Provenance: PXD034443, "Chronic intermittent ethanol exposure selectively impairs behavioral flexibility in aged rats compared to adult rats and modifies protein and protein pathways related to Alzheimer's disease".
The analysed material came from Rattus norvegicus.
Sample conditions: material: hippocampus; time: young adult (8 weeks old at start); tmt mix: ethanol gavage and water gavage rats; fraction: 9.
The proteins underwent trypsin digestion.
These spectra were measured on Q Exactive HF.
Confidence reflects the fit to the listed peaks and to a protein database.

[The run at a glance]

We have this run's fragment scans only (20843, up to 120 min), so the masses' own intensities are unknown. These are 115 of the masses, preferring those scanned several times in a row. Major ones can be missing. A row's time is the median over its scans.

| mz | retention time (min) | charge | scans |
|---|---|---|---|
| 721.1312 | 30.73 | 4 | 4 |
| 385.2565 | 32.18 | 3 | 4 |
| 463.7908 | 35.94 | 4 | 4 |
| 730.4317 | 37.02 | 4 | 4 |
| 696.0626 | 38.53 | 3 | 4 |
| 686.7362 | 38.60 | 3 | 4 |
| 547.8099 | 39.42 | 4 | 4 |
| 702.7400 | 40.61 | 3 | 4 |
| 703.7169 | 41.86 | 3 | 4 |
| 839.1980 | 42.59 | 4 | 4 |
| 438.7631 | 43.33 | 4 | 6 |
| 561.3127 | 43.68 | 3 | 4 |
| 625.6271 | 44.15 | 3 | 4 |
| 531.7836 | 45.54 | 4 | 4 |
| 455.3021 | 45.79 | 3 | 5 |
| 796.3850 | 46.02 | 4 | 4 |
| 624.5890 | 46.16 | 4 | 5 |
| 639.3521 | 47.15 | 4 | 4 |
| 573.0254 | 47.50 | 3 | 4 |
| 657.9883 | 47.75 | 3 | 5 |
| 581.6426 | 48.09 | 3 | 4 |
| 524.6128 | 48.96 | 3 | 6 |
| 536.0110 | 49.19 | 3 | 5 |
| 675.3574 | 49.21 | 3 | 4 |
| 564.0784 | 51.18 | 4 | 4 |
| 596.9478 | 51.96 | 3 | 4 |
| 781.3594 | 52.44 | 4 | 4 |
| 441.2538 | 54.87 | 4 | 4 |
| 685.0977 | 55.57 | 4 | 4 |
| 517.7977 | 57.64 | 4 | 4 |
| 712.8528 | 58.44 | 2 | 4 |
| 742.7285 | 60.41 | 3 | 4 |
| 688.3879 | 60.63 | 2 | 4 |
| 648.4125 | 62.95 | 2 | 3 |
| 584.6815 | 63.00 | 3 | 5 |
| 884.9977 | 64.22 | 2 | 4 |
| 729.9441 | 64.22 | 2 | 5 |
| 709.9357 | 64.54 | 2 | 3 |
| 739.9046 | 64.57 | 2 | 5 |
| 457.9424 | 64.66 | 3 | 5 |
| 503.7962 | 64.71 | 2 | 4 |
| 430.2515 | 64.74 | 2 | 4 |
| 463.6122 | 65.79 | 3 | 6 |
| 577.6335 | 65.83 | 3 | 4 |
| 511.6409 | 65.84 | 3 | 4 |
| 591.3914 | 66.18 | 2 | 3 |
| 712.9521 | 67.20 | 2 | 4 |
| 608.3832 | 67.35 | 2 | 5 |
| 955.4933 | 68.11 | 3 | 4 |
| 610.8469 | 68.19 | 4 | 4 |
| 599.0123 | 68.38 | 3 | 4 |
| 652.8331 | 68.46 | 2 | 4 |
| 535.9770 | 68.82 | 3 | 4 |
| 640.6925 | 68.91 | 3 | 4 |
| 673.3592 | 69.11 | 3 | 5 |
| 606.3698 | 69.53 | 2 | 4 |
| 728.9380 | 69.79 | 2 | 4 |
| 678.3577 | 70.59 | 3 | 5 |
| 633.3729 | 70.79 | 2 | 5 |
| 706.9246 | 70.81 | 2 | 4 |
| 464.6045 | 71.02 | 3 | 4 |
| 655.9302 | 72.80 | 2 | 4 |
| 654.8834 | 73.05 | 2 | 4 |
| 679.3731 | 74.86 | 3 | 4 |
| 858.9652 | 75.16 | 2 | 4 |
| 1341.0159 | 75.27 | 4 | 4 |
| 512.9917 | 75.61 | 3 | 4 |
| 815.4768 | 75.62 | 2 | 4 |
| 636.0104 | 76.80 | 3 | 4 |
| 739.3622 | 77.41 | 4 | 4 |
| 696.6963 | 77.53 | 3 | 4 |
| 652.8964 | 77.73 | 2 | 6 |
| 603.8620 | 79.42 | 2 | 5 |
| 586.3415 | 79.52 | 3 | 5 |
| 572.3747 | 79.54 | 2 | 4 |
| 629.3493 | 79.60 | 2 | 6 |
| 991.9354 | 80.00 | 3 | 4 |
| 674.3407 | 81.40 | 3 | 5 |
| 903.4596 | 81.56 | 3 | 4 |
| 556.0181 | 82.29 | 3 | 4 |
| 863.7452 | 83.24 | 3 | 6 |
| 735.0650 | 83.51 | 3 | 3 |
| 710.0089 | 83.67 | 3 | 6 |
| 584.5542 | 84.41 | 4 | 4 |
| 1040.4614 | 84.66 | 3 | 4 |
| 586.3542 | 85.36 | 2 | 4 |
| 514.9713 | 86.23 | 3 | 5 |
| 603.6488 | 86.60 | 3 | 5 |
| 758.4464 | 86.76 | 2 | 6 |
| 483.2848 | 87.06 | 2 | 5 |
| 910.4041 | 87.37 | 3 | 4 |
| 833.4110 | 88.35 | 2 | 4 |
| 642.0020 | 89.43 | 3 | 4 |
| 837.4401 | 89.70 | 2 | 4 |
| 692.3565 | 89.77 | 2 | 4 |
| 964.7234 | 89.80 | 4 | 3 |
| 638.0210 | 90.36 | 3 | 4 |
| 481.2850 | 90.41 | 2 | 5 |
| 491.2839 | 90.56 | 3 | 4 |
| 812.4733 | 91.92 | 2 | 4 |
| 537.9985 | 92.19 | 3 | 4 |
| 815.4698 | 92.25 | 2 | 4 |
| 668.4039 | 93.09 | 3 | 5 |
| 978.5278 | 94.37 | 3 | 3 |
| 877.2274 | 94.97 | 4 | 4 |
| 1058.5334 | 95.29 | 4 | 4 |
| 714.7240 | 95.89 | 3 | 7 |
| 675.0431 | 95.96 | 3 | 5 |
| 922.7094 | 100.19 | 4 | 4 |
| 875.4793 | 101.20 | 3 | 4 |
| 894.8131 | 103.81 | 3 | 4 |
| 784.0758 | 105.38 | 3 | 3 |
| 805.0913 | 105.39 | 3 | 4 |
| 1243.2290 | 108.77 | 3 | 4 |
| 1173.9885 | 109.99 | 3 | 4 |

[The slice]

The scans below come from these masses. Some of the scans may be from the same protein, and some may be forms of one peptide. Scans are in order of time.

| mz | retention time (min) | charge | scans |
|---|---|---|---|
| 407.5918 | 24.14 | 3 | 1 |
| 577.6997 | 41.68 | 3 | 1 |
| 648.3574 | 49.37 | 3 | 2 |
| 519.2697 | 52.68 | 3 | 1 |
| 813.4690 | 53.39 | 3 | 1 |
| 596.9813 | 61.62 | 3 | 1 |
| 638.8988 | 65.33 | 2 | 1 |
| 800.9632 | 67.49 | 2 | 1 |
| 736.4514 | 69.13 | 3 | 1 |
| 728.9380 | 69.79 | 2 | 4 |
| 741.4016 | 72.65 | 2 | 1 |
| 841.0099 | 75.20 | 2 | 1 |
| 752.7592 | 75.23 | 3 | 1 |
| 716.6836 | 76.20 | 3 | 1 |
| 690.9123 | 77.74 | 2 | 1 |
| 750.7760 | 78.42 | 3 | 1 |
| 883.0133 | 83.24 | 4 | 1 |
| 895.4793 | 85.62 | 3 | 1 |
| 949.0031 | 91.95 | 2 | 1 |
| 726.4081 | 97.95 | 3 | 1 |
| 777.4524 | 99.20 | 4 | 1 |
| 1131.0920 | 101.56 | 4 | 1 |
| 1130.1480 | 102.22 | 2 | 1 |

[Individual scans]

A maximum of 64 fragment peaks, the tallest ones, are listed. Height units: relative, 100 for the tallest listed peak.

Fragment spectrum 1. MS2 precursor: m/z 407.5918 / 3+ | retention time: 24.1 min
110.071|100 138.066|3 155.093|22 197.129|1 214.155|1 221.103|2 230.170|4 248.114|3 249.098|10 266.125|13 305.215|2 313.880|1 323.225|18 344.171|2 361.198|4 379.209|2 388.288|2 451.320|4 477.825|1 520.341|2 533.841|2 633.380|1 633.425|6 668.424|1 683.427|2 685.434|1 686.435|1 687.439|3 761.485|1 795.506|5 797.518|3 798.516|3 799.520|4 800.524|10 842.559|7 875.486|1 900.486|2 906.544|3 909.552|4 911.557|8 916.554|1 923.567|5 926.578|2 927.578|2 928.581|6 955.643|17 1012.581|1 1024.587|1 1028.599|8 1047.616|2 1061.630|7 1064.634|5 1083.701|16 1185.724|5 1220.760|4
Candidate: unknown

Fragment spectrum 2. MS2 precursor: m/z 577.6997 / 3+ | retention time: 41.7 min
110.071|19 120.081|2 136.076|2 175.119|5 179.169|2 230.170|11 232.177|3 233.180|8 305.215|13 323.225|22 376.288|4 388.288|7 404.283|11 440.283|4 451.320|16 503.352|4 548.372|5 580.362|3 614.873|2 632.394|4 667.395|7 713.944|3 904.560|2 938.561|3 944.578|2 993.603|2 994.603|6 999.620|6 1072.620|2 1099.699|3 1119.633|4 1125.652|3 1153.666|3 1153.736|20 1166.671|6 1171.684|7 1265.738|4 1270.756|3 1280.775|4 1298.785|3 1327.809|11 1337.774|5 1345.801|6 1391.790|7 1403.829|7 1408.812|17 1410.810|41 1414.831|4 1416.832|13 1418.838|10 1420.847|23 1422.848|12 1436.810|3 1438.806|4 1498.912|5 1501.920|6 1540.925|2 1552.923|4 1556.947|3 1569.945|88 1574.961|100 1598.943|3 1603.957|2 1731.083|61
Candidate: [TMTpro]-VVEK[TMTpro]SEK[TMTpro] - 0.90
Source protein: Neurofilament heavy polypeptide (Nefh, P16884)
Fragment assignments: 305.22 [whole tag]; 376.29 [a1]; 404.28 [b1]; 451.32 [y1]; 503.35 [b2]; 580.36 [y2]; 614.87 [y5²⁺]; 632.39 [b3]; 667.40 [y3]; 1099.70 [y4]; 1280.78 [b6]; 1327.81 [y6]; 1731.08 [p]

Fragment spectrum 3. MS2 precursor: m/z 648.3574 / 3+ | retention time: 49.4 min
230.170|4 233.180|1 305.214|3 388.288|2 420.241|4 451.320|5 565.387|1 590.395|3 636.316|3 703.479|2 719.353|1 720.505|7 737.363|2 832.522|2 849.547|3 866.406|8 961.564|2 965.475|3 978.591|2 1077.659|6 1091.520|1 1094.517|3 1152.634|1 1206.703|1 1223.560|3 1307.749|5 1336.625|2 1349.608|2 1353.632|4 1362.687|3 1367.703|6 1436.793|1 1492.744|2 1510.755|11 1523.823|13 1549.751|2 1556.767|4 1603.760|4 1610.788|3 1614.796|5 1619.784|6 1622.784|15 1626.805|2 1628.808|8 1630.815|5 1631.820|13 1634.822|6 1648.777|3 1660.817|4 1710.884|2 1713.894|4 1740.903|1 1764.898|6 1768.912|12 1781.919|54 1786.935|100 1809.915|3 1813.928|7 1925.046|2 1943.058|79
Candidate: [TMTpro]-DSETEVEELRK[TMTpro] - 0.99
Source protein: Oxidation resistance protein 1 (Oxr1, Q4V8B0)
Fragment assignments: 305.21 [whole tag]; 420.24 [b1]; 451.32 [y1]; 590.40 [y2-NH3]; 636.32 [b3]; 703.48 [y3-NH3]; 719.35 [b4-H2O]; 720.51 [y3]; 737.36 [b4]; 832.52 [y4-NH3]; 849.55 [y4]; 866.41 [b5]; 961.56 [y5-NH3]; 965.48 [b6]; 978.59 [y5]; 1077.66 [y6]; 1094.52 [b7]; 1206.70 [y7]; 1223.56 [b8]; 1307.75 [y8]; 1436.79 [y9]; 1492.74 [b10]; 1523.82 [y10]; 1943.06 [p]

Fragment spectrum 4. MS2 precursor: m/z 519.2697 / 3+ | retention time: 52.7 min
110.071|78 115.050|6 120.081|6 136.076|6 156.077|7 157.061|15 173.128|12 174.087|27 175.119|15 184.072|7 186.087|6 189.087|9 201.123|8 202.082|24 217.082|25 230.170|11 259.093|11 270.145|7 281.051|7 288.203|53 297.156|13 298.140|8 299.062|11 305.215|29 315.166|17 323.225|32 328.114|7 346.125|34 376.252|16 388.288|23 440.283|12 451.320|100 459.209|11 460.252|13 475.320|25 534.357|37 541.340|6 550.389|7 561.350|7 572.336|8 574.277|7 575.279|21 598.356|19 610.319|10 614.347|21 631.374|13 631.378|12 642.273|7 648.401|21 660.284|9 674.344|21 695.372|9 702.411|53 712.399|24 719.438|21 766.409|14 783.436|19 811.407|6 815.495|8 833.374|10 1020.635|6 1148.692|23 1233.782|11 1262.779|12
Candidate: NSLSEEIANM[Oxidation]K[TMTpro] - 0.99
Source protein: Liprin-alpha-3 (Ppfia3, Q91Z79)
Fragment assignments: 174.09 [a2]; 184.07 [b2-H2O]; 202.08 [b2]; 297.16 [b3-H2O]; 298.14 [b3-NH3]; 305.22 [whole tag]; 315.17 [b3]; 328.11 [internal-SEE-H2O]; 346.13 [internal-SEE]; 451.32 [y1]; 459.21 [internal-LSEE]; 534.36 [y2-CH4SO]; 598.36 [y2]; 642.27 [b6-H2O]; 648.40 [y3-CH4SO]; 660.28 [b6]; 695.37 [y3-NH3]; 712.40 [y3]; 719.44 [y4-CH4SO]; 766.41 [y4-NH3]; 783.44 [y4]

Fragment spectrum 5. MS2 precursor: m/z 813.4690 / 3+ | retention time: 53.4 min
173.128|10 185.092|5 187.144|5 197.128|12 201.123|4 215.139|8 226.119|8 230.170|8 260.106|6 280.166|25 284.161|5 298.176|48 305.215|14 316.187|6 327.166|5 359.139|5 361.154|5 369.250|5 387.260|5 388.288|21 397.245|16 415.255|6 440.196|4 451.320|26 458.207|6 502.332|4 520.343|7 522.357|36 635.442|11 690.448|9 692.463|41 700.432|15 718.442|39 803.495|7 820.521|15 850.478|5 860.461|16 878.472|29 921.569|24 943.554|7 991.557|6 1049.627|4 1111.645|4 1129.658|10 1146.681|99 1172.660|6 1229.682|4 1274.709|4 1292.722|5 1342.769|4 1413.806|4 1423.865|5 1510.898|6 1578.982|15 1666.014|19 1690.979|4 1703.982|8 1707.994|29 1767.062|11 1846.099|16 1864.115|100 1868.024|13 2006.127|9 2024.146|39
Candidate: LTTVC[Carbamidomethyl]PTSK[TMTpro]PQTQGLAK[TMTpro] - 0.99
Source protein: Proto-oncogene tyrosine-protein kinase Src (Src, Q9WUD9)
Fragment assignments: 173.13 [internal-TV-CO]; 187.14 [a2]; 197.13 [b2-H2O]; 201.12 [internal-TV]; 215.14 [b2]; 226.12 [internal-PQ]; 260.11 [internal-VC[Carbamidomethyl]]; 298.18 [b3-H2O]; 305.22 [whole tag]; 316.19 [b3]; 327.17 [internal-PQT]; 359.14 [internal-C[Carbamidomethyl]PT]; 361.15 [internal-TVC[Carbamidomethyl]]; 387.26 [a4]; 397.25 [b4-H2O]; 415.26 [b4]; 451.32 [y1]; 458.21 [internal-TVC[Carbamidomethyl]P]; 502.33 [internal-SK[TMTpro]-H2O]; 520.34 [internal-SK[TMTpro]]; 522.36 [y2]; 635.44 [y3]; 692.46 [y4]; 718.44 [internal-PTSK[TMTpro]]; 803.50 [y5-NH3]; 820.52 [y5]; 921.57 [y6]; 943.55 [internal-PTSK[TMTpro]PQ]; 1049.63 [y7]; 1129.66 [y8-NH3]; 1146.68 [y8]; 1274.71 [b9-H2O]; 1292.72 [b9]; 1578.98 [y9]; 1666.01 [y10]; 1767.06 [y11]; 1846.10 [y12-H2O]; 1864.12 [y12]; 2006.13 [y13-H2O]; 2024.15 [y13]

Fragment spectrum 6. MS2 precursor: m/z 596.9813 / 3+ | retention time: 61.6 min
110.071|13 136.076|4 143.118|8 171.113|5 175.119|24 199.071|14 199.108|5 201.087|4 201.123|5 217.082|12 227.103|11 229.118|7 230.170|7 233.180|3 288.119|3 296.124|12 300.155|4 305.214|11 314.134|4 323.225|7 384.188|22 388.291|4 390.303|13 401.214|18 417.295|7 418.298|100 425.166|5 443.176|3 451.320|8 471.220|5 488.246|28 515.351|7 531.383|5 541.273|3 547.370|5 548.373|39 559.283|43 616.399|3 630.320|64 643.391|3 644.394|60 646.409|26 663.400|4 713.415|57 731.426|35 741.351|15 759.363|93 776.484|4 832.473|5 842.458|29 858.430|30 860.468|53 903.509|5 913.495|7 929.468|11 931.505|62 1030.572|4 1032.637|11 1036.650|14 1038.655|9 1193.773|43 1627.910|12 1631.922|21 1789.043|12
Candidate: [TMTpro]-LPESEAVEAASPER - 0.99
Source protein: Threonylcarbamoyl-AMP synthase (Yrdc, Q499R4)
Fragment assignments: 143.12 [internal-AV-CO]; 171.11 [internal-AV]; 175.12 [y1]; 199.07 [internal-ES-H2O]; 199.11 [internal-PE-CO]; 201.09 [internal-EA]; 201.12 [internal-VE-CO]; 217.08 [internal-ES]; 227.10 [internal-PE]; 229.12 [internal-VE]; 288.12 [internal-SEA]; 296.12 [internal-PES-H2O]; 300.16 [internal-EAV]; 305.21 [whole tag]; 314.13 [internal-PES]; 384.19 [y3-NH3]; 390.30 [a1]; 401.21 [y3]; 418.30 [b1]; 443.18 [internal-PESE]; 471.22 [y4-NH3]; 488.25 [y4]; 515.35 [b2]; 541.27 [y5-H2O]; 559.28 [y5]; 616.40 [a3]; 630.32 [y6]; 644.39 [b3]; 713.42 [b4-H2O]; 731.43 [b4]; 741.35 [y7-H2O]; 759.36 [y7]; 832.47 [a5]; 842.46 [b5-H2O]; 858.43 [y8]; 860.47 [b5]; 903.51 [a6]; 913.50 [b6-H2O]; 929.47 [y9]; 931.51 [b6]; 1030.57 [b7]

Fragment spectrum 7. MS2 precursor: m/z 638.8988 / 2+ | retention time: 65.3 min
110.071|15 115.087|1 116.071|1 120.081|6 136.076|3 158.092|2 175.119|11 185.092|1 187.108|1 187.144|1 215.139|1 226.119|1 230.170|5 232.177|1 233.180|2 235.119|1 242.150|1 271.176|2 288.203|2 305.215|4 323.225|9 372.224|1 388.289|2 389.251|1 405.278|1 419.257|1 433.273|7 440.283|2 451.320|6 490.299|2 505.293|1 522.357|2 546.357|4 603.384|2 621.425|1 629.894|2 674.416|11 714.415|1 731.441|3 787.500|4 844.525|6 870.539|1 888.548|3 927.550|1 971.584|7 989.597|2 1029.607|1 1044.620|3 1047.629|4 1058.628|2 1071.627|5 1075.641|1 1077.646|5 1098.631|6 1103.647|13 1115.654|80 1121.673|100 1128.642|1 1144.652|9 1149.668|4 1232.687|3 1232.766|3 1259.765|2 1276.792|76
Candidate: [TMTpro]-QLQLTTIR - 0.99
Source protein: GPI inositol-deacylase (Pgap1, Q765A7)
Fragment assignments: 158.09 [y1-NH3]; 175.12 [y1]; 271.18 [y2-NH3]; 288.20 [y2]; 305.22 [whole tag]; 372.22 [y3-NH3]; 389.25 [y3]; 405.28 [a1]; 433.27 [b1]; 490.30 [y4]; 546.36 [b2]; 603.38 [y5]; 629.89 [p-H2O²⁺]; 674.42 [b3]; 714.42 [y6-NH3]; 731.44 [y6]; 787.50 [b4]; 844.53 [y7]; 870.54 [b5-H2O]; 888.55 [b5]; 971.58 [b6-H2O]; 989.60 [b6]; 1276.79 [p]

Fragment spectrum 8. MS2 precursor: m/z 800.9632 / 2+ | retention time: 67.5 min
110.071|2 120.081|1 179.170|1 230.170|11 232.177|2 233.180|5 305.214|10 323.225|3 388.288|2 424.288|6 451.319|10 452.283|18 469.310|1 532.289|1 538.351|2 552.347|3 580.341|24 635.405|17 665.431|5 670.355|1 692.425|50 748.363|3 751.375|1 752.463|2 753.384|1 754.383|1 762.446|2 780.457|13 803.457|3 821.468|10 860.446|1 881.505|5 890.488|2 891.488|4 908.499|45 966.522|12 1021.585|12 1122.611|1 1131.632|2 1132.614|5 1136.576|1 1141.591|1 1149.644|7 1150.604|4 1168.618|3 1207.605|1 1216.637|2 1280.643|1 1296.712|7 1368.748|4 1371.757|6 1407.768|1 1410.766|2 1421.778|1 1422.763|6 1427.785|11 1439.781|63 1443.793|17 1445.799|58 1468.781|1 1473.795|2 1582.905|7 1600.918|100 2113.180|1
Candidate: [TMTpro]-FQLSEGPSK[TMTpro] - 0.99
Source protein: SH3-containing GRB2-like protein 3-interacting protein 1 (Sgip1, P0DJJ3)
Fragment assignments: 120.08 [Imm-F]; 305.21 [whole tag]; 424.29 [a1]; 451.32 [y1]; 452.28 [b1]; 538.35 [y2]; 552.35 [a2]; 580.34 [b2]; 635.41 [y3]; 665.43 [a3]; 692.43 [y4]; 752.46 [a4]; 762.45 [b4-H2O]; 780.46 [b4]; 803.46 [y5-H2O]; 821.47 [y5]; 890.49 [y6-H2O]; 891.49 [b5-H2O]; 908.50 [y6]; 966.52 [b6]; 1021.59 [y7]; 1122.61 [a8]; 1131.63 [y8-H2O]; 1149.64 [y8]; 1150.60 [b8]; 1600.92 [p]

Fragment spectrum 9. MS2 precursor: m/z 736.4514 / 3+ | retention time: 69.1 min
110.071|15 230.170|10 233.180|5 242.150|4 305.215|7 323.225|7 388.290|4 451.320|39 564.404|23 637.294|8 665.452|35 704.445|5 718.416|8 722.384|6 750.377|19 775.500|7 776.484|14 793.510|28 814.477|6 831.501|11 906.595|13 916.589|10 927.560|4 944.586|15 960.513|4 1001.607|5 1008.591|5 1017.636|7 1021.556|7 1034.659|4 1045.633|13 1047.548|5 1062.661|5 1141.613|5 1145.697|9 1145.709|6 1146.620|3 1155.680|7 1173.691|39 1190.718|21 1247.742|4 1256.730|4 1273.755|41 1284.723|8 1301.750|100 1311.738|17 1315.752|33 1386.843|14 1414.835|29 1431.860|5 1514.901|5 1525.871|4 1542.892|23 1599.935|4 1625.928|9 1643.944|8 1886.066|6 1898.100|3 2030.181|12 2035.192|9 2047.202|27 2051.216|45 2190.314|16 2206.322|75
Candidate: [TMTpro]-RQELITQQIQTLK[TMTpro] - 0.99
Source protein: Myosin phosphatase Rho interacting protein (Mprip, A0A0G2JUR5)
Fragment assignments: 242.15 [internal-QI]; 305.22 [whole tag]; 451.32 [y1]; 564.40 [y2]; 665.45 [y3]; 718.42 [b3]; 775.50 [y4-H2O]; 776.48 [y4-NH3]; 793.51 [y4]; 814.48 [b4-NH3]; 831.50 [b4]; 906.60 [y5]; 916.59 [a5]; 927.56 [b5-NH3]; 944.59 [b5]; 1017.64 [y6-NH3]; 1034.66 [y6]; 1045.63 [b6]; 1145.70 [a7]; 1155.68 [b7-H2O]; 1173.69 [b7]; 1273.76 [a8]; 1284.72 [b8-NH3]; 1301.75 [b8]; 1386.84 [a9]; 1414.84 [b9]; 1514.90 [a10]; 1525.87 [b10-NH3]; 1542.89 [b10]; 1625.93 [b11-H2O]; 1643.94 [b11]

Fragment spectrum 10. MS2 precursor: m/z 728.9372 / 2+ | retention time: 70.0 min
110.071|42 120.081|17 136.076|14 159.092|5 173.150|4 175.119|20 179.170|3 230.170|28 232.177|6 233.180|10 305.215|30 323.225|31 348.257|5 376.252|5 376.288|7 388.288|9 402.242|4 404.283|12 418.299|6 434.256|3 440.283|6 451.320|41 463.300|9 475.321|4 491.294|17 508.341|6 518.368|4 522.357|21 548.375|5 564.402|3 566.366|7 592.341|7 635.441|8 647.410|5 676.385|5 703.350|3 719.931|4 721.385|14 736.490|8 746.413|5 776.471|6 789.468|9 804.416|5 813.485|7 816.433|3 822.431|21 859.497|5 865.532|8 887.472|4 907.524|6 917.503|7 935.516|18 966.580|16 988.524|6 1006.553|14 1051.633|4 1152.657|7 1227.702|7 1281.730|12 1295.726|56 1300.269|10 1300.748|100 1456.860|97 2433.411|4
Candidate: [TMTpro]-WTETIAK[TMTpro] - 0.99
Source protein: ArfGAP with RhoGAP domain, ankyrin repeat and PH domain 2 (Arap2, A0ABK0LIB6)
Fragment assignments: 159.09 [Imm-W]; 305.22 [whole tag]; 451.32 [y1]; 463.30 [a1]; 491.29 [b1]; 522.36 [y2]; 592.34 [b2]; 635.44 [y3]; 719.93 [p-H2O²⁺]; 721.39 [b3]; 736.49 [y4]; 804.42 [b4-H2O]; 822.43 [b4]; 865.53 [y5]; 907.52 [a5]; 917.50 [b5-H2O]; 935.52 [b5]; 966.58 [y6]; 1006.55 [b6]; 1456.86 [p]

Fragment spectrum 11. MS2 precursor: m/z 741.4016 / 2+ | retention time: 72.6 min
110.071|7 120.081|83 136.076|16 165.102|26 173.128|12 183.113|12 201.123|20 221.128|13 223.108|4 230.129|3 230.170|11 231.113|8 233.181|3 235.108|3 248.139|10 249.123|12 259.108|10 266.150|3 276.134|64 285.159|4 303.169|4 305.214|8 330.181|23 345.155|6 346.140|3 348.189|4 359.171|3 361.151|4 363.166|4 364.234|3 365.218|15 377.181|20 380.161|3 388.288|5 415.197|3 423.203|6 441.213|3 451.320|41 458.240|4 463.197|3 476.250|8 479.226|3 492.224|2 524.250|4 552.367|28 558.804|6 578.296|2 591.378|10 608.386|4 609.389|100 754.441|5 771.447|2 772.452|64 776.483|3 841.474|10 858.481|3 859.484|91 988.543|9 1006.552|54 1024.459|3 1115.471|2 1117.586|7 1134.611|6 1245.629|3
Candidate: VTFQFSYGTK[TMTpro] - 0.99
Source protein: Sorting and assembly machinery component 50 homolog (Samm50, Q6AXV4)
Fragment assignments: 120.08 [Imm-F]; 136.08 [Imm-Y]; 173.13 [a2]; 183.11 [b2-H2O]; 201.12 [b2]; 221.13 [internal-TF-CO]; 231.11 [internal-TF-H2O]; 235.11 [internal-FS]; 248.14 [internal-FQ-CO]; 249.12 [internal-TF]; 276.13 [internal-FQ]; 305.21 [whole tag]; 330.18 [b3-H2O]; 345.16 [internal-QFS-H2O]; 348.19 [b3]; 359.17 [internal-TFQ-H2O]; 363.17 [internal-QFS]; 377.18 [internal-TFQ]; 423.20 [internal-FQF]; 451.32 [y1]; 458.24 [b4-H2O]; 476.25 [b4]; 524.25 [internal-TFQF]; 552.37 [y2]; 558.80 [y7-H2O²⁺]; 591.38 [y3-H2O]; 609.39 [y3]; 754.44 [y4-H2O]; 772.45 [y4]; 841.47 [y5-H2O]; 859.48 [y5]; 988.54 [y6-H2O]; 1006.55 [y6]; 1117.59 [y7-NH3]; 1134.61 [y7]

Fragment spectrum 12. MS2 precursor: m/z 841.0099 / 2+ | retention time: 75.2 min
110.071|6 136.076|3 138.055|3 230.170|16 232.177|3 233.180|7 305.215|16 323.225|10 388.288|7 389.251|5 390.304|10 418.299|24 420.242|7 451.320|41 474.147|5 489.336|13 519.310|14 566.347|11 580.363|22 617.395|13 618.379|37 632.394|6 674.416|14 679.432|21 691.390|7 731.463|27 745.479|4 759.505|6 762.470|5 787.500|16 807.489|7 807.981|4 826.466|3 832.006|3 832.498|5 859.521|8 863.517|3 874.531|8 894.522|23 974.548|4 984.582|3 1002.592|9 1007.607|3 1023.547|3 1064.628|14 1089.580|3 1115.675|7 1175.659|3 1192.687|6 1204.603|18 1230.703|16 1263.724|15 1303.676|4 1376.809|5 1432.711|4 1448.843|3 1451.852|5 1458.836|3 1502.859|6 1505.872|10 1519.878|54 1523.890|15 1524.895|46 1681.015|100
Candidate: [TMTpro]-LAQGISQLDK[TMTpro] - 0.99
Source protein: Conserved oligomeric Golgi complex subunit 5 (Cog5, A0A8I6G993)
Fragment assignments: 305.22 [whole tag]; 390.30 [a1]; 418.30 [b1]; 451.32 [y1]; 489.34 [b2]; 566.35 [y2]; 617.40 [b3]; 674.42 [b4]; 679.43 [y3]; 759.51 [a5]; 787.50 [b5]; 807.49 [y4]; 832.01 [p-H2O²⁺]; 832.50 [p-NH3²⁺]; 874.53 [b6]; 894.52 [y5]; 984.58 [b7-H2O]; 1002.59 [b7]; 1007.61 [y6]; 1064.63 [y7]; 1115.68 [b8]; 1175.66 [y8-NH3]; 1192.69 [y8]; 1230.70 [b9]; 1263.72 [y9]; 1681.02 [p]

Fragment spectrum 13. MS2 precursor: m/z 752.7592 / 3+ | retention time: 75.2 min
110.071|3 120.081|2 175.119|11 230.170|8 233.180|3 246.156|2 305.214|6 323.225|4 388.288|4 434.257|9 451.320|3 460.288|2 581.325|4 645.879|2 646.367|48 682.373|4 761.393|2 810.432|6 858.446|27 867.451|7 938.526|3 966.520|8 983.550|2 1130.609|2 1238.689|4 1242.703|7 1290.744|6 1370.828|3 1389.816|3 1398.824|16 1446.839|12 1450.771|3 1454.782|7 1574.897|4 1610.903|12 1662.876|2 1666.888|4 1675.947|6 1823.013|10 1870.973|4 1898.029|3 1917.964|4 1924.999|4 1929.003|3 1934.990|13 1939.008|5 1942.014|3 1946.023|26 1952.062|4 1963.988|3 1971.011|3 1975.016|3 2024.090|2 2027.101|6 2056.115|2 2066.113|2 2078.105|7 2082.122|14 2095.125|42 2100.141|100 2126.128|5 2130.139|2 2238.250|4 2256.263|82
Candidate: [TMTpro]-EFTQGVK[TMTpro]PDWTIAR - 0.99
Source protein: m-AAA protease-interacting protein 1, mitochondrial (Maip1, Q6AY04)
Fragment assignments: 120.08 [Imm-F]; 175.12 [y1]; 246.16 [y2]; 305.21 [whole tag]; 434.26 [b1]; 460.29 [y4]; 581.33 [b2]; 645.88 [y8²⁺]; 646.37 [y5]; 682.37 [b3]; 761.39 [y6]; 810.43 [b4]; 858.45 [y7]; 867.45 [b5]; 938.53 [a6]; 966.52 [b6]; 1290.74 [y8]; 1370.83 [a7]; 1389.82 [y9]; 1398.82 [b7]; 1446.84 [y10]; 1574.90 [y11]; 1610.90 [b9]; 1675.95 [y12]; 1823.01 [y13]; 1898.03 [b11]; 2256.26 [p]

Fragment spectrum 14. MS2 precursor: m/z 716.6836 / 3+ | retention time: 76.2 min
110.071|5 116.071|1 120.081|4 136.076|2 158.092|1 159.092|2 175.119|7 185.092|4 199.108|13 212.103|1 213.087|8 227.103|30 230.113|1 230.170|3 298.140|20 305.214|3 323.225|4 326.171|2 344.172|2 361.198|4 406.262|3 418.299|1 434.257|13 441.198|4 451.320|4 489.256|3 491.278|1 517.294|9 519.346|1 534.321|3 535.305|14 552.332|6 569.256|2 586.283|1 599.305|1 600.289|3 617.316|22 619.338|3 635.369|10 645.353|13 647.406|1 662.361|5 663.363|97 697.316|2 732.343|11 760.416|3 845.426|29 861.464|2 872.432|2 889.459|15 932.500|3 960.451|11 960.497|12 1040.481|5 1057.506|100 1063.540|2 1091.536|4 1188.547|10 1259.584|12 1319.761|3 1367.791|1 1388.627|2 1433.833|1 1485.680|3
Candidate: [TMTpro]-ETQPEAMPDLDQQWR - 0.99
Source protein: ubiquitinyl hydrolase 1 (Usp11, A0A8L2QN44)
Fragment assignments: 158.09 [y1-NH3]; 159.09 [Imm-W]; 175.12 [y1]; 185.09 [internal-PD-CO]; 199.11 [internal-PE-CO]; 212.10 [internal-TQ-H2O]; 213.09 [internal-PD]; 227.10 [internal-PE]; 230.11 [internal-TQ]; 298.14 [internal-PEA]; 305.21 [whole tag]; 326.17 [internal-PDL]; 344.17 [y2-NH3]; 361.20 [y2]; 406.26 [a1]; 434.26 [b1]; 441.20 [internal-PDLD]; 489.26 [y3]; 517.29 [b2-H2O]; 535.31 [b2]; 569.26 [internal-PDLDQ]; 599.31 [y4-H2O]; 600.29 [y4-NH3]; 617.32 [y4]; 635.37 [a3]; 645.35 [b3-H2O]; 663.36 [b3]; 697.32 [internal-PDLDQQ]; 732.34 [y5]; 760.42 [b4]; 845.43 [y6]; 861.46 [a5]; 872.43 [b5-NH3]; 889.46 [b5]; 932.50 [a6]; 960.45 [y7]; 960.50 [b6]; 1040.48 [y8-NH3]; 1057.51 [y8]; 1063.54 [a7]; 1091.54 [b7]; 1188.55 [y9]; 1259.58 [y10]; 1388.63 [y11]; 1485.68 [y12]

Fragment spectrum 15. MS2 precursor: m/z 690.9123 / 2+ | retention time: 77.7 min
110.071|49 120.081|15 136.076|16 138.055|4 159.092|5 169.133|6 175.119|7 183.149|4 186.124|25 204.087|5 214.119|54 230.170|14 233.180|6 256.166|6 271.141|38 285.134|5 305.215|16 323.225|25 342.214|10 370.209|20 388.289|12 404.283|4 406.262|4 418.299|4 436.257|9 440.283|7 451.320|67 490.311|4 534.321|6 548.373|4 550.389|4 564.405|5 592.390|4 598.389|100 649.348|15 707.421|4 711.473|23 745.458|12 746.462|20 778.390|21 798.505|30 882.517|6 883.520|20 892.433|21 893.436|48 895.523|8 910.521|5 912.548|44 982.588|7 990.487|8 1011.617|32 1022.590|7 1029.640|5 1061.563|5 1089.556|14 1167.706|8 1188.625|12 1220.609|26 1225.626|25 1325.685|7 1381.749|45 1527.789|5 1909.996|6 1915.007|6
Candidate: NVGVVNSLFK[TMTpro] - 0.99
Source protein: Conserved oligomeric Golgi complex subunit 5 (Cog5, A0A8I6G993)
Fragment assignments: 120.08 [Imm-F]; 186.12 [a2]; 214.12 [b2]; 256.17 [internal-VGV]; 271.14 [b3]; 305.22 [whole tag]; 342.21 [a4]; 370.21 [b4]; 451.32 [y1]; 598.39 [y2]; 711.47 [y3]; 798.51 [y4]; 895.52 [y5-NH3]; 912.55 [y5]; 1011.62 [y6]; 1167.71 [y8]

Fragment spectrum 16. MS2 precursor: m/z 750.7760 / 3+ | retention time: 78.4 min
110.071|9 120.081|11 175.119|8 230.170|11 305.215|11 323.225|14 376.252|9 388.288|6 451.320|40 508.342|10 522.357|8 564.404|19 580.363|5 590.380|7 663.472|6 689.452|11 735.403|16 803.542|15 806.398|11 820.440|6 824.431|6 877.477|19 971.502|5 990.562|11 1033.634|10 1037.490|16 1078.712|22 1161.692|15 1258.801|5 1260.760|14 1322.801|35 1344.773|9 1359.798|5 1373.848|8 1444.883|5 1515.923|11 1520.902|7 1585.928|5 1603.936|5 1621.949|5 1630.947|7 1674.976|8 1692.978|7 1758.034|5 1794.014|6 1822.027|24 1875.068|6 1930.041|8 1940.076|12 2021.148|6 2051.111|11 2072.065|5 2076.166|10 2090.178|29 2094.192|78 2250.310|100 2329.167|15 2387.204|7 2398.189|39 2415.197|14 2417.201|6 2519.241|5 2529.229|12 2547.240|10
Candidate: [TMTpro]-AMLDAALVQTEPVK[TMTpro]R - 0.99
Source protein: Pleckstrin homology domain containing A5 (Plekha5, E9PTG5)
Fragment assignments: 175.12 [y1]; 305.22 [whole tag]; 376.25 [b1]; 735.40 [b4]; 803.54 [y4]; 877.48 [b6]; 990.56 [b7]; 1033.63 [y6]; 1161.69 [y7]; 1260.76 [y8]; 1373.85 [y9]; 1444.88 [y10]; 1515.92 [y11]; 1630.95 [y12]; 1875.07 [y14]; 2250.31 [p]

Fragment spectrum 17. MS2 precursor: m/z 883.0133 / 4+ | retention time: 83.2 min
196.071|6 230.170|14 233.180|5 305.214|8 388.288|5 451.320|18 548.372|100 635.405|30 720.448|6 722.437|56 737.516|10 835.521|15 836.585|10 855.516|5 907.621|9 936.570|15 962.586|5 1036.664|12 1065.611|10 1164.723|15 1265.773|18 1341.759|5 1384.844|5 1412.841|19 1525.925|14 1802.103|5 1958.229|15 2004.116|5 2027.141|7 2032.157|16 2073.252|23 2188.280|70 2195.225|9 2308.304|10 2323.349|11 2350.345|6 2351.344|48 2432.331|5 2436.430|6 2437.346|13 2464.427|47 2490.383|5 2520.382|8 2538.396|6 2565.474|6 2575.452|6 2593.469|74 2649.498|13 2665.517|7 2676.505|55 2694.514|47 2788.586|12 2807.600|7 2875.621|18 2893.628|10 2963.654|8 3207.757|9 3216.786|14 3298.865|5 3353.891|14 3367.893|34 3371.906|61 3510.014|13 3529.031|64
Candidate: [TMTpro]-K[TMTpro]VAEQTFIK[TMTpro]DDYLETLSSPK[TMTpro] - 0.99
Source protein: SH3-containing GRB2-like protein 3-interacting protein 1 (Sgip1, P0DJJ3)
Fragment assignments: 305.21 [whole tag]; 451.32 [y1]; 548.37 [y2]; 635.41 [y3]; 722.44 [y4]; 737.52 [b1]; 835.52 [y5]; 836.59 [b2]; 907.62 [b3]; 936.57 [y6]; 1036.66 [b4]; 1065.61 [y7]; 1164.72 [b5]; 1265.77 [b6]; 1341.76 [y9]; 1384.84 [a7]; 1412.84 [b7]; 1525.93 [b8]; 1958.23 [b9]; 2004.12 [y12]; 2073.25 [b10]; 2188.28 [b11]; 2323.35 [a12]; 2351.34 [b12]; 2436.43 [a13]; 2464.43 [b13]; 2565.47 [a14]; 2575.45 [b14-H2O]; 2593.47 [b14]; 2676.51 [b15-H2O]; 2694.51 [b15]; 2807.60 [b16]; 2963.65 [b18-H2O]; 3529.03 [p]

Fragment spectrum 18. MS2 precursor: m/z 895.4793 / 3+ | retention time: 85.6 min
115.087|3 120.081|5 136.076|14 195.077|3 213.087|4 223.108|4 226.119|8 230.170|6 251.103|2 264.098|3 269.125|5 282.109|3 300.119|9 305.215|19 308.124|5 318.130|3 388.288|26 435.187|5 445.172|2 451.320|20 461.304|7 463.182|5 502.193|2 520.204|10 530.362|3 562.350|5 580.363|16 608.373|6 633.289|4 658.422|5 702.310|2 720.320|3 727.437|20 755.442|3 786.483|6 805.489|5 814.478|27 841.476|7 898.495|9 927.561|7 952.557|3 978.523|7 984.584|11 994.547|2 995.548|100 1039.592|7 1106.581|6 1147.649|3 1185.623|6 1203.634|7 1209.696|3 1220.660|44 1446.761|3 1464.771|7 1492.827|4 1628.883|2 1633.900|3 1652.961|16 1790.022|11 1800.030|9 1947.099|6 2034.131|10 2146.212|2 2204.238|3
Candidate: ETSYGLSFFK[TMTpro]PQPGNFEK[TMTpro] - 0.99
Source protein: Sorting and assembly machinery component 50 homolog (Samm50, Q6AXV4)
Fragment assignments: 120.08 [Imm-F]; 136.08 [Imm-Y]; 213.09 [b2-H2O]; 223.11 [internal-SY-CO]; 226.12 [internal-PQ]; 251.10 [internal-SY]; 269.13 [internal-PGN]; 300.12 [b3-H2O]; 305.22 [whole tag]; 308.12 [internal-SYG]; 318.13 [b3]; 451.32 [y1]; 463.18 [b4-H2O]; 520.20 [b5-H2O]; 530.36 [internal-K[TMTpro]P]; 562.35 [y2-H2O]; 580.36 [y2]; 633.29 [b6-H2O]; 658.42 [internal-K[TMTpro]PQ]; 720.32 [b7-H2O]; 727.44 [y3]; 805.49 [internal-FK[TMTpro]PQ]; 814.48 [internal-SFFK[TMTpro]]; 841.48 [y4]; 898.50 [y5]; 978.52 [y6-NH3]; 995.55 [y6]; 1106.58 [y7-NH3]; 1203.63 [y8-NH3]; 1220.66 [y8]; 1446.76 [b10-H2O]; 1464.77 [b10]; 1652.96 [y9]; 1800.03 [y10]; 1947.10 [y11]; 2034.13 [y12]; 2204.24 [y14]

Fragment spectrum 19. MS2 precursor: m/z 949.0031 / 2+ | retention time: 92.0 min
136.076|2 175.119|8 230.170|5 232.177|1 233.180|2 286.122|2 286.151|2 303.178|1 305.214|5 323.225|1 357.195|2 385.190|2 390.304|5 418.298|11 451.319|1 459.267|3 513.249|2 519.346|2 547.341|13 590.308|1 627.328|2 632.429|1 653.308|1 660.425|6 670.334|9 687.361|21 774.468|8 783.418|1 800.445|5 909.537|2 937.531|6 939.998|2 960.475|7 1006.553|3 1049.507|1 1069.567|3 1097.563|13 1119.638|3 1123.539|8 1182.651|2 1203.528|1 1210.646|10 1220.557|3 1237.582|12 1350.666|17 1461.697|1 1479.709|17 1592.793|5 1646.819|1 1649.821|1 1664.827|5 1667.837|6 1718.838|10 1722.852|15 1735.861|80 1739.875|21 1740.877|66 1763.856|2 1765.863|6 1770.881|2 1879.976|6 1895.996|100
Candidate: [TMTpro]-LELNYC[Carbamidomethyl]IPMGVQR - 0.99
Source protein: Sorting and assembly machinery component 50 homolog (Samm50, Q6AXV4)
Fragment assignments: 136.08 [Imm-Y]; 175.12 [y1]; 286.12 [internal-PMG]; 286.15 [y2-NH3]; 303.18 [y2]; 305.21 [whole tag]; 385.19 [internal-PMGV]; 390.30 [a1]; 418.30 [b1]; 459.27 [y4]; 513.25 [internal-PMGVQ]; 519.35 [a2]; 547.34 [b2]; 590.31 [y5]; 632.43 [a3]; 660.43 [b3]; 670.33 [y6-NH3]; 687.36 [y6]; 774.47 [b4]; 783.42 [y7-NH3]; 800.45 [y7]; 909.54 [a5]; 937.53 [b5]; 940.00 [p-H2O²⁺]; 960.48 [y8]; 1069.57 [a6]; 1097.56 [b6]; 1123.54 [y9]; 1182.65 [a7]; 1210.65 [b7]; 1220.56 [y10-NH3]; 1237.58 [y10]; 1350.67 [y11]; 1461.70 [y12-H2O]; 1479.71 [y12]

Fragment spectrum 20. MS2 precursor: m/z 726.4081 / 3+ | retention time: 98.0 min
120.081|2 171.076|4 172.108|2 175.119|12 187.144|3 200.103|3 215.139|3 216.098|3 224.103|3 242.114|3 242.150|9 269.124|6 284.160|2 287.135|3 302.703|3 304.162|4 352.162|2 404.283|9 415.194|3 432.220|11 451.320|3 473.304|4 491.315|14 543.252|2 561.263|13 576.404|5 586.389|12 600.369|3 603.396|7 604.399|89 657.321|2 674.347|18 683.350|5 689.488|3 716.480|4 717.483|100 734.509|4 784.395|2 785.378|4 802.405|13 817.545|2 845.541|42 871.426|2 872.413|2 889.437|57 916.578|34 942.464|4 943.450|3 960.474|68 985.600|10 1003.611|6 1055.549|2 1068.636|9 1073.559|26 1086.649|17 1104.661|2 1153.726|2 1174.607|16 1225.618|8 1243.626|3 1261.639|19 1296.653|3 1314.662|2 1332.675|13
Candidate: [TMTpro]-VSLLQASTLASQLEQER - 0.99
Source protein: Myosin phosphatase Rho interacting protein (Mprip, A0A0G2JUR5)
Fragment assignments: 172.11 [internal-QA-CO]; 175.12 [y1]; 187.14 [internal-TL-CO]; 200.10 [internal-QA]; 215.14 [internal-TL]; 216.10 [internal-SQ]; 242.15 [internal-LQ]; 287.14 [y2-NH3]; 304.16 [y2]; 404.28 [b1]; 415.19 [y3-NH3]; 432.22 [y3]; 473.30 [b2-H2O]; 491.32 [b2]; 543.25 [y4-H2O]; 561.26 [y4]; 576.40 [a3]; 586.39 [b3-H2O]; 604.40 [b3]; 657.32 [y5-NH3]; 674.35 [y5]; 689.49 [a4]; 717.48 [b4]; 784.40 [y6-H2O]; 785.38 [y6-NH3]; 802.41 [y6]; 817.55 [a5]; 845.54 [b5]; 871.43 [y7-H2O]; 872.41 [y7-NH3]; 889.44 [y7]; 916.58 [b6]; 942.46 [y8-H2O]; 943.45 [y8-NH3]; 960.47 [y8]; 985.60 [b7-H2O]; 1003.61 [b7]; 1055.55 [y9-H2O]; 1073.56 [y9]; 1086.65 [b8-H2O]; 1104.66 [b8]; 1174.61 [y10]; 1243.63 [y11-H2O]; 1261.64 [y11]; 1314.66 [y12-H2O]; 1332.68 [y12]

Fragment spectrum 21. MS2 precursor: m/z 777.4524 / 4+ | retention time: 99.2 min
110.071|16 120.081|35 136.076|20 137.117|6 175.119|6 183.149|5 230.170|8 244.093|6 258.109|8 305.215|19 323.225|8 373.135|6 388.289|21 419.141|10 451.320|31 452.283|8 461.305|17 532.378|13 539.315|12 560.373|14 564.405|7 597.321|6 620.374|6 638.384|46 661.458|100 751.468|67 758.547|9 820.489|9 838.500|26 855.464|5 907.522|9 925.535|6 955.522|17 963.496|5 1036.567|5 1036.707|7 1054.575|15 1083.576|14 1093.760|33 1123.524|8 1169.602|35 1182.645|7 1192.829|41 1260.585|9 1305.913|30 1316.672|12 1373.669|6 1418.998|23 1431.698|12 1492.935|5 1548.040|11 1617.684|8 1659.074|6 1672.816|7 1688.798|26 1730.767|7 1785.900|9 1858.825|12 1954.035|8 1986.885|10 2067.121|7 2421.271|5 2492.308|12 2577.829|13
Candidate: [TMTpro]-FSVISSEDFDQELIVK[TMTpro]PIK[TMTpro] - 0.99
Source protein: Tectonin beta-propeller repeat containing 2 (Tecpr2, A0ABK0LI88)
Fragment assignments: 120.08 [Imm-F]; 244.09 [internal-DQ]; 258.11 [internal-QE]; 305.22 [whole tag]; 373.14 [internal-DQE]; 419.14 [internal-SSED]; 451.32 [y1]; 452.28 [b1]; 532.38 [internal-VK[TMTpro]]; 539.32 [b2]; 564.41 [y2]; 620.37 [b3-H2O]; 638.38 [b3]; 661.46 [y3]; 751.47 [b4]; 758.55 [internal-LIVK[TMTpro]]; 820.49 [b5-H2O]; 838.50 [b5]; 907.52 [b6-H2O]; 925.54 [b6]; 1036.57 [b7-H2O]; 1054.58 [b7]; 1093.76 [y4]; 1169.60 [b8]; 1192.83 [y5]; 1305.91 [y6]; 1316.67 [b9]; 1419.00 [y7]; 1431.70 [b10]; 1548.04 [y8]; 1659.07 [y9-NH3]; 1688.80 [b12]

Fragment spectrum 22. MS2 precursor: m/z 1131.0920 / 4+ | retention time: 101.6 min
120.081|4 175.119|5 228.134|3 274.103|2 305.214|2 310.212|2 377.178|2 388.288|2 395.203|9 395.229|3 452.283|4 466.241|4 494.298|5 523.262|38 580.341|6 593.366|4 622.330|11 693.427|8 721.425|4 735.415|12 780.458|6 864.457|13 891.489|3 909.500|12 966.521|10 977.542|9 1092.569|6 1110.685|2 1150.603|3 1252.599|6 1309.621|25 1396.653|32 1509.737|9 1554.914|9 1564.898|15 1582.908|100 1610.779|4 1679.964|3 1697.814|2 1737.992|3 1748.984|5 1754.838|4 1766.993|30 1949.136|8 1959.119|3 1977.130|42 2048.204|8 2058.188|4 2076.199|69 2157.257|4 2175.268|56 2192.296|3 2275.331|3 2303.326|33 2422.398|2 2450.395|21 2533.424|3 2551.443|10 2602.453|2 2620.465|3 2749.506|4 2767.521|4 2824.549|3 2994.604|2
Relative to scan 8, the neutral mass is about 2920.43 Da heavier. Recurring here: scan 8's b1, b2, b4, b6 and b8.
Candidate: [TMTpro]-FQLSEGPSK[TMTpro]PSPLVVQFTSEGSTLSGC[Carbamidomethyl]DIELVGAGYR - 0.99
Source protein: SH3-containing GRB2-like protein 3-interacting protein 1 (Sgip1, P0DJJ3)
Fragment assignments: 120.08 [Imm-F]; 175.12 [y1]; 228.13 [internal-VQ]; 274.10 [internal-SEG]; 305.21 [whole tag]; 310.21 [internal-PLV]; 395.20 [y3]; 395.23 [internal-PSPL]; 452.28 [b1]; 466.24 [y4]; 494.30 [internal-PSPLV]; 523.26 [y5]; 580.34 [b2]; 593.37 [internal-PSPLVV]; 622.33 [y6]; 693.43 [b3]; 735.42 [y7]; 780.46 [b4]; 864.46 [y8]; 891.49 [b5-H2O]; 909.50 [b5]; 966.52 [b6]; 977.54 [y9]; 1092.57 [y10]; 1150.60 [b8]; 1252.60 [y11]; 1309.62 [y12]; 1396.65 [y13]; 1509.74 [y14]; 1554.91 [a9]; 1564.90 [b9-H2O]; 1582.91 [b9]; 1610.78 [y15]; 1679.96 [b10]; 1697.81 [y16]; 1748.98 [b11-H2O]; 1754.84 [y17]; 1766.99 [b11]; 1949.14 [a13]; 1959.12 [b13-H2O]; 1977.13 [b13]; 2048.20 [a14]; 2058.19 [b14-H2O]; 2076.20 [b14]; 2157.26 [b15-H2O]; 2175.27 [b15]; 2275.33 [a16]; 2303.33 [b16]; 2422.40 [a17]; 2450.40 [b17]; 2533.42 [b18-H2O]; 2551.44 [b18]; 2620.47 [b19-H2O]; 2749.51 [b20-H2O]; 2767.52 [b20]; 2824.55 [b21]; 2994.60 [b23-H2O]

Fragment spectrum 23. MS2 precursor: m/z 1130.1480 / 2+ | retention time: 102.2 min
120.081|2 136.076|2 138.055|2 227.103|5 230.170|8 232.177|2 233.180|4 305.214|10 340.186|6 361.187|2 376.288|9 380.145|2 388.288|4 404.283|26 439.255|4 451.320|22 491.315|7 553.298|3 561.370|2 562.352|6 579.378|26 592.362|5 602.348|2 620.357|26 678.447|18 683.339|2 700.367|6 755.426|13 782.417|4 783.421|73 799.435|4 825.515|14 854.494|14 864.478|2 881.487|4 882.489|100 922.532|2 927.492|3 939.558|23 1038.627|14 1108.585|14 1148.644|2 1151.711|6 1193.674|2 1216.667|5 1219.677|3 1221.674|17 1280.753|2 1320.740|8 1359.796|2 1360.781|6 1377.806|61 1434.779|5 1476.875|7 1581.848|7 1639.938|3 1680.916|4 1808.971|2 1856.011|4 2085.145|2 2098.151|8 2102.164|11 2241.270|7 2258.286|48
Candidate: [TMTpro]-VSEYVPEIVNFVQK[TMTpro] - 0.99
Source protein: Cysteine--tRNA ligase, cytoplasmic (Cars1, A6HYC6)
Fragment assignments: 120.08 [Imm-F]; 136.08 [Imm-Y]; 227.10 [internal-PE]; 305.21 [whole tag]; 340.19 [internal-PEI]; 361.19 [internal-VNF]; 376.29 [a1]; 380.15 [internal-SEY]; 404.28 [b1]; 439.26 [internal-VPEI]; 451.32 [y1]; 491.32 [b2]; 553.30 [internal-PEIVN]; 561.37 [y2-H2O]; 562.35 [y2-NH3]; 579.38 [y2]; 592.36 [a3]; 602.35 [b3-H2O]; 620.36 [b3]; 678.45 [y3]; 700.37 [internal-PEIVNF]; 755.43 [a4]; 783.42 [b4]; 825.52 [y4]; 854.49 [a5]; 864.48 [b5-H2O]; 882.49 [b5]; 922.53 [y5-NH3]; 939.56 [y5]; 1038.63 [y6]; 1108.59 [b7]; 1151.71 [y7]; 1193.67 [a8]; 1221.67 [b8]; 1280.75 [y8]; 1320.74 [b9]; 1359.80 [y9-H2O]; 1360.78 [y9-NH3]; 1377.81 [y9]; 1434.78 [b10]; 1476.88 [y10]; 1581.85 [b11]; 1639.94 [y11]; 1680.92 [b12]; 1808.97 [b13]; 1856.01 [y13]

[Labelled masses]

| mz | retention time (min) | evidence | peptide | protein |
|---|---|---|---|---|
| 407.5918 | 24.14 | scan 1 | unassigned | - |
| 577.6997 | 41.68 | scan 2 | [TMTpro]-VVEK[TMTpro]SEK[TMTpro] | Nefh |
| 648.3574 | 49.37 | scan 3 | [TMTpro]-DSETEVEELRK[TMTpro] | Oxr1 |
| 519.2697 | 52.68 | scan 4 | NSLSEEIANM[Oxidation]K[TMTpro] | Ppfia3 |
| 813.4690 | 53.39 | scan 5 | LTTVC[Carbamidomethyl]PTSK[TMTpro]PQTQGLAK[TMTpro] | Src |
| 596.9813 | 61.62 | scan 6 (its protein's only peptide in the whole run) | [TMTpro]-LPESEAVEAASPER | Yrdc (rests on one peptide) |
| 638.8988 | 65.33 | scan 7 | [TMTpro]-QLQLTTIR | Pgap1 |
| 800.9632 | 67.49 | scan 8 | [TMTpro]-FQLSEGPSK[TMTpro] | Sgip1 |
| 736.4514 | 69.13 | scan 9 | [TMTpro]-RQELITQQIQTLK[TMTpro] | Mprip |
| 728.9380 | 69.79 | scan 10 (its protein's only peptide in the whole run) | [TMTpro]-WTETIAK[TMTpro] | Arap2 (rests on one peptide) |
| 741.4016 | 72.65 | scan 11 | VTFQFSYGTK[TMTpro] | Samm50 |
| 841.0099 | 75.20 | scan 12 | [TMTpro]-LAQGISQLDK[TMTpro] | Cog5 |
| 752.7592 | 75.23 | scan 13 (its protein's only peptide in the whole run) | [TMTpro]-EFTQGVK[TMTpro]PDWTIAR | Maip1 (rests on one peptide) |
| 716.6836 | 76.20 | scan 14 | [TMTpro]-ETQPEAMPDLDQQWR | Usp11 |
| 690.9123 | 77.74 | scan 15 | NVGVVNSLFK[TMTpro] | Cog5 |
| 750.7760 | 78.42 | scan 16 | [TMTpro]-AMLDAALVQTEPVK[TMTpro]R | Plekha5 |
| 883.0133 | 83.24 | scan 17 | [TMTpro]-K[TMTpro]VAEQTFIK[TMTpro]DDYLETLSSPK[TMTpro] | Sgip1 |
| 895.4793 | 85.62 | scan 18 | ETSYGLSFFK[TMTpro]PQPGNFEK[TMTpro] | Samm50 |
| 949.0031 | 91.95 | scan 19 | [TMTpro]-LELNYC[Carbamidomethyl]IPMGVQR | Samm50 |
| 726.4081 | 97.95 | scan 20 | [TMTpro]-VSLLQASTLASQLEQER | Mprip |
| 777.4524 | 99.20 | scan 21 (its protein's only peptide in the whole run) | [TMTpro]-FSVISSEDFDQELIVK[TMTpro]PIK[TMTpro] | Tecpr2 (rests on one peptide) |
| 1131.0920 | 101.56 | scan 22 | [TMTpro]-FQLSEGPSK[TMTpro]PSPLVVQFTSEGSTLSGC[Carbamidomethyl]DIELVGAGYR | Sgip1 |
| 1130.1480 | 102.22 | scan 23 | [TMTpro]-VSEYVPEIVNFVQK[TMTpro] | Cars1 |

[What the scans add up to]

- Scans 8, 17 and 22: 3 peptides of SH3-containing GRB2-like protein 3-interacting protein 1 (Sgip1, P0DJJ3). These scans cover residues 381-400 and 774-810 of its 827 residues.
- Scans 9 and 20: 2 peptides of Myosin phosphatase Rho interacting protein (Mprip, A0A0G2JUR5). These scans cover residues 874-886 and 1434-1450 of its 2428 residues.
- Scans 11, 18 and 19: 3 peptides of Sorting and assembly machinery component 50 homolog (Samm50, Q6AXV4). These scans cover residues 159-186 and 440-452 of its 469 residues.
- Scans 12 and 15: 2 peptides of Conserved oligomeric Golgi complex subunit 5 (Cog5, A0A8I6G993). These scans cover residues 64-73 and 546-555 of its 856 residues.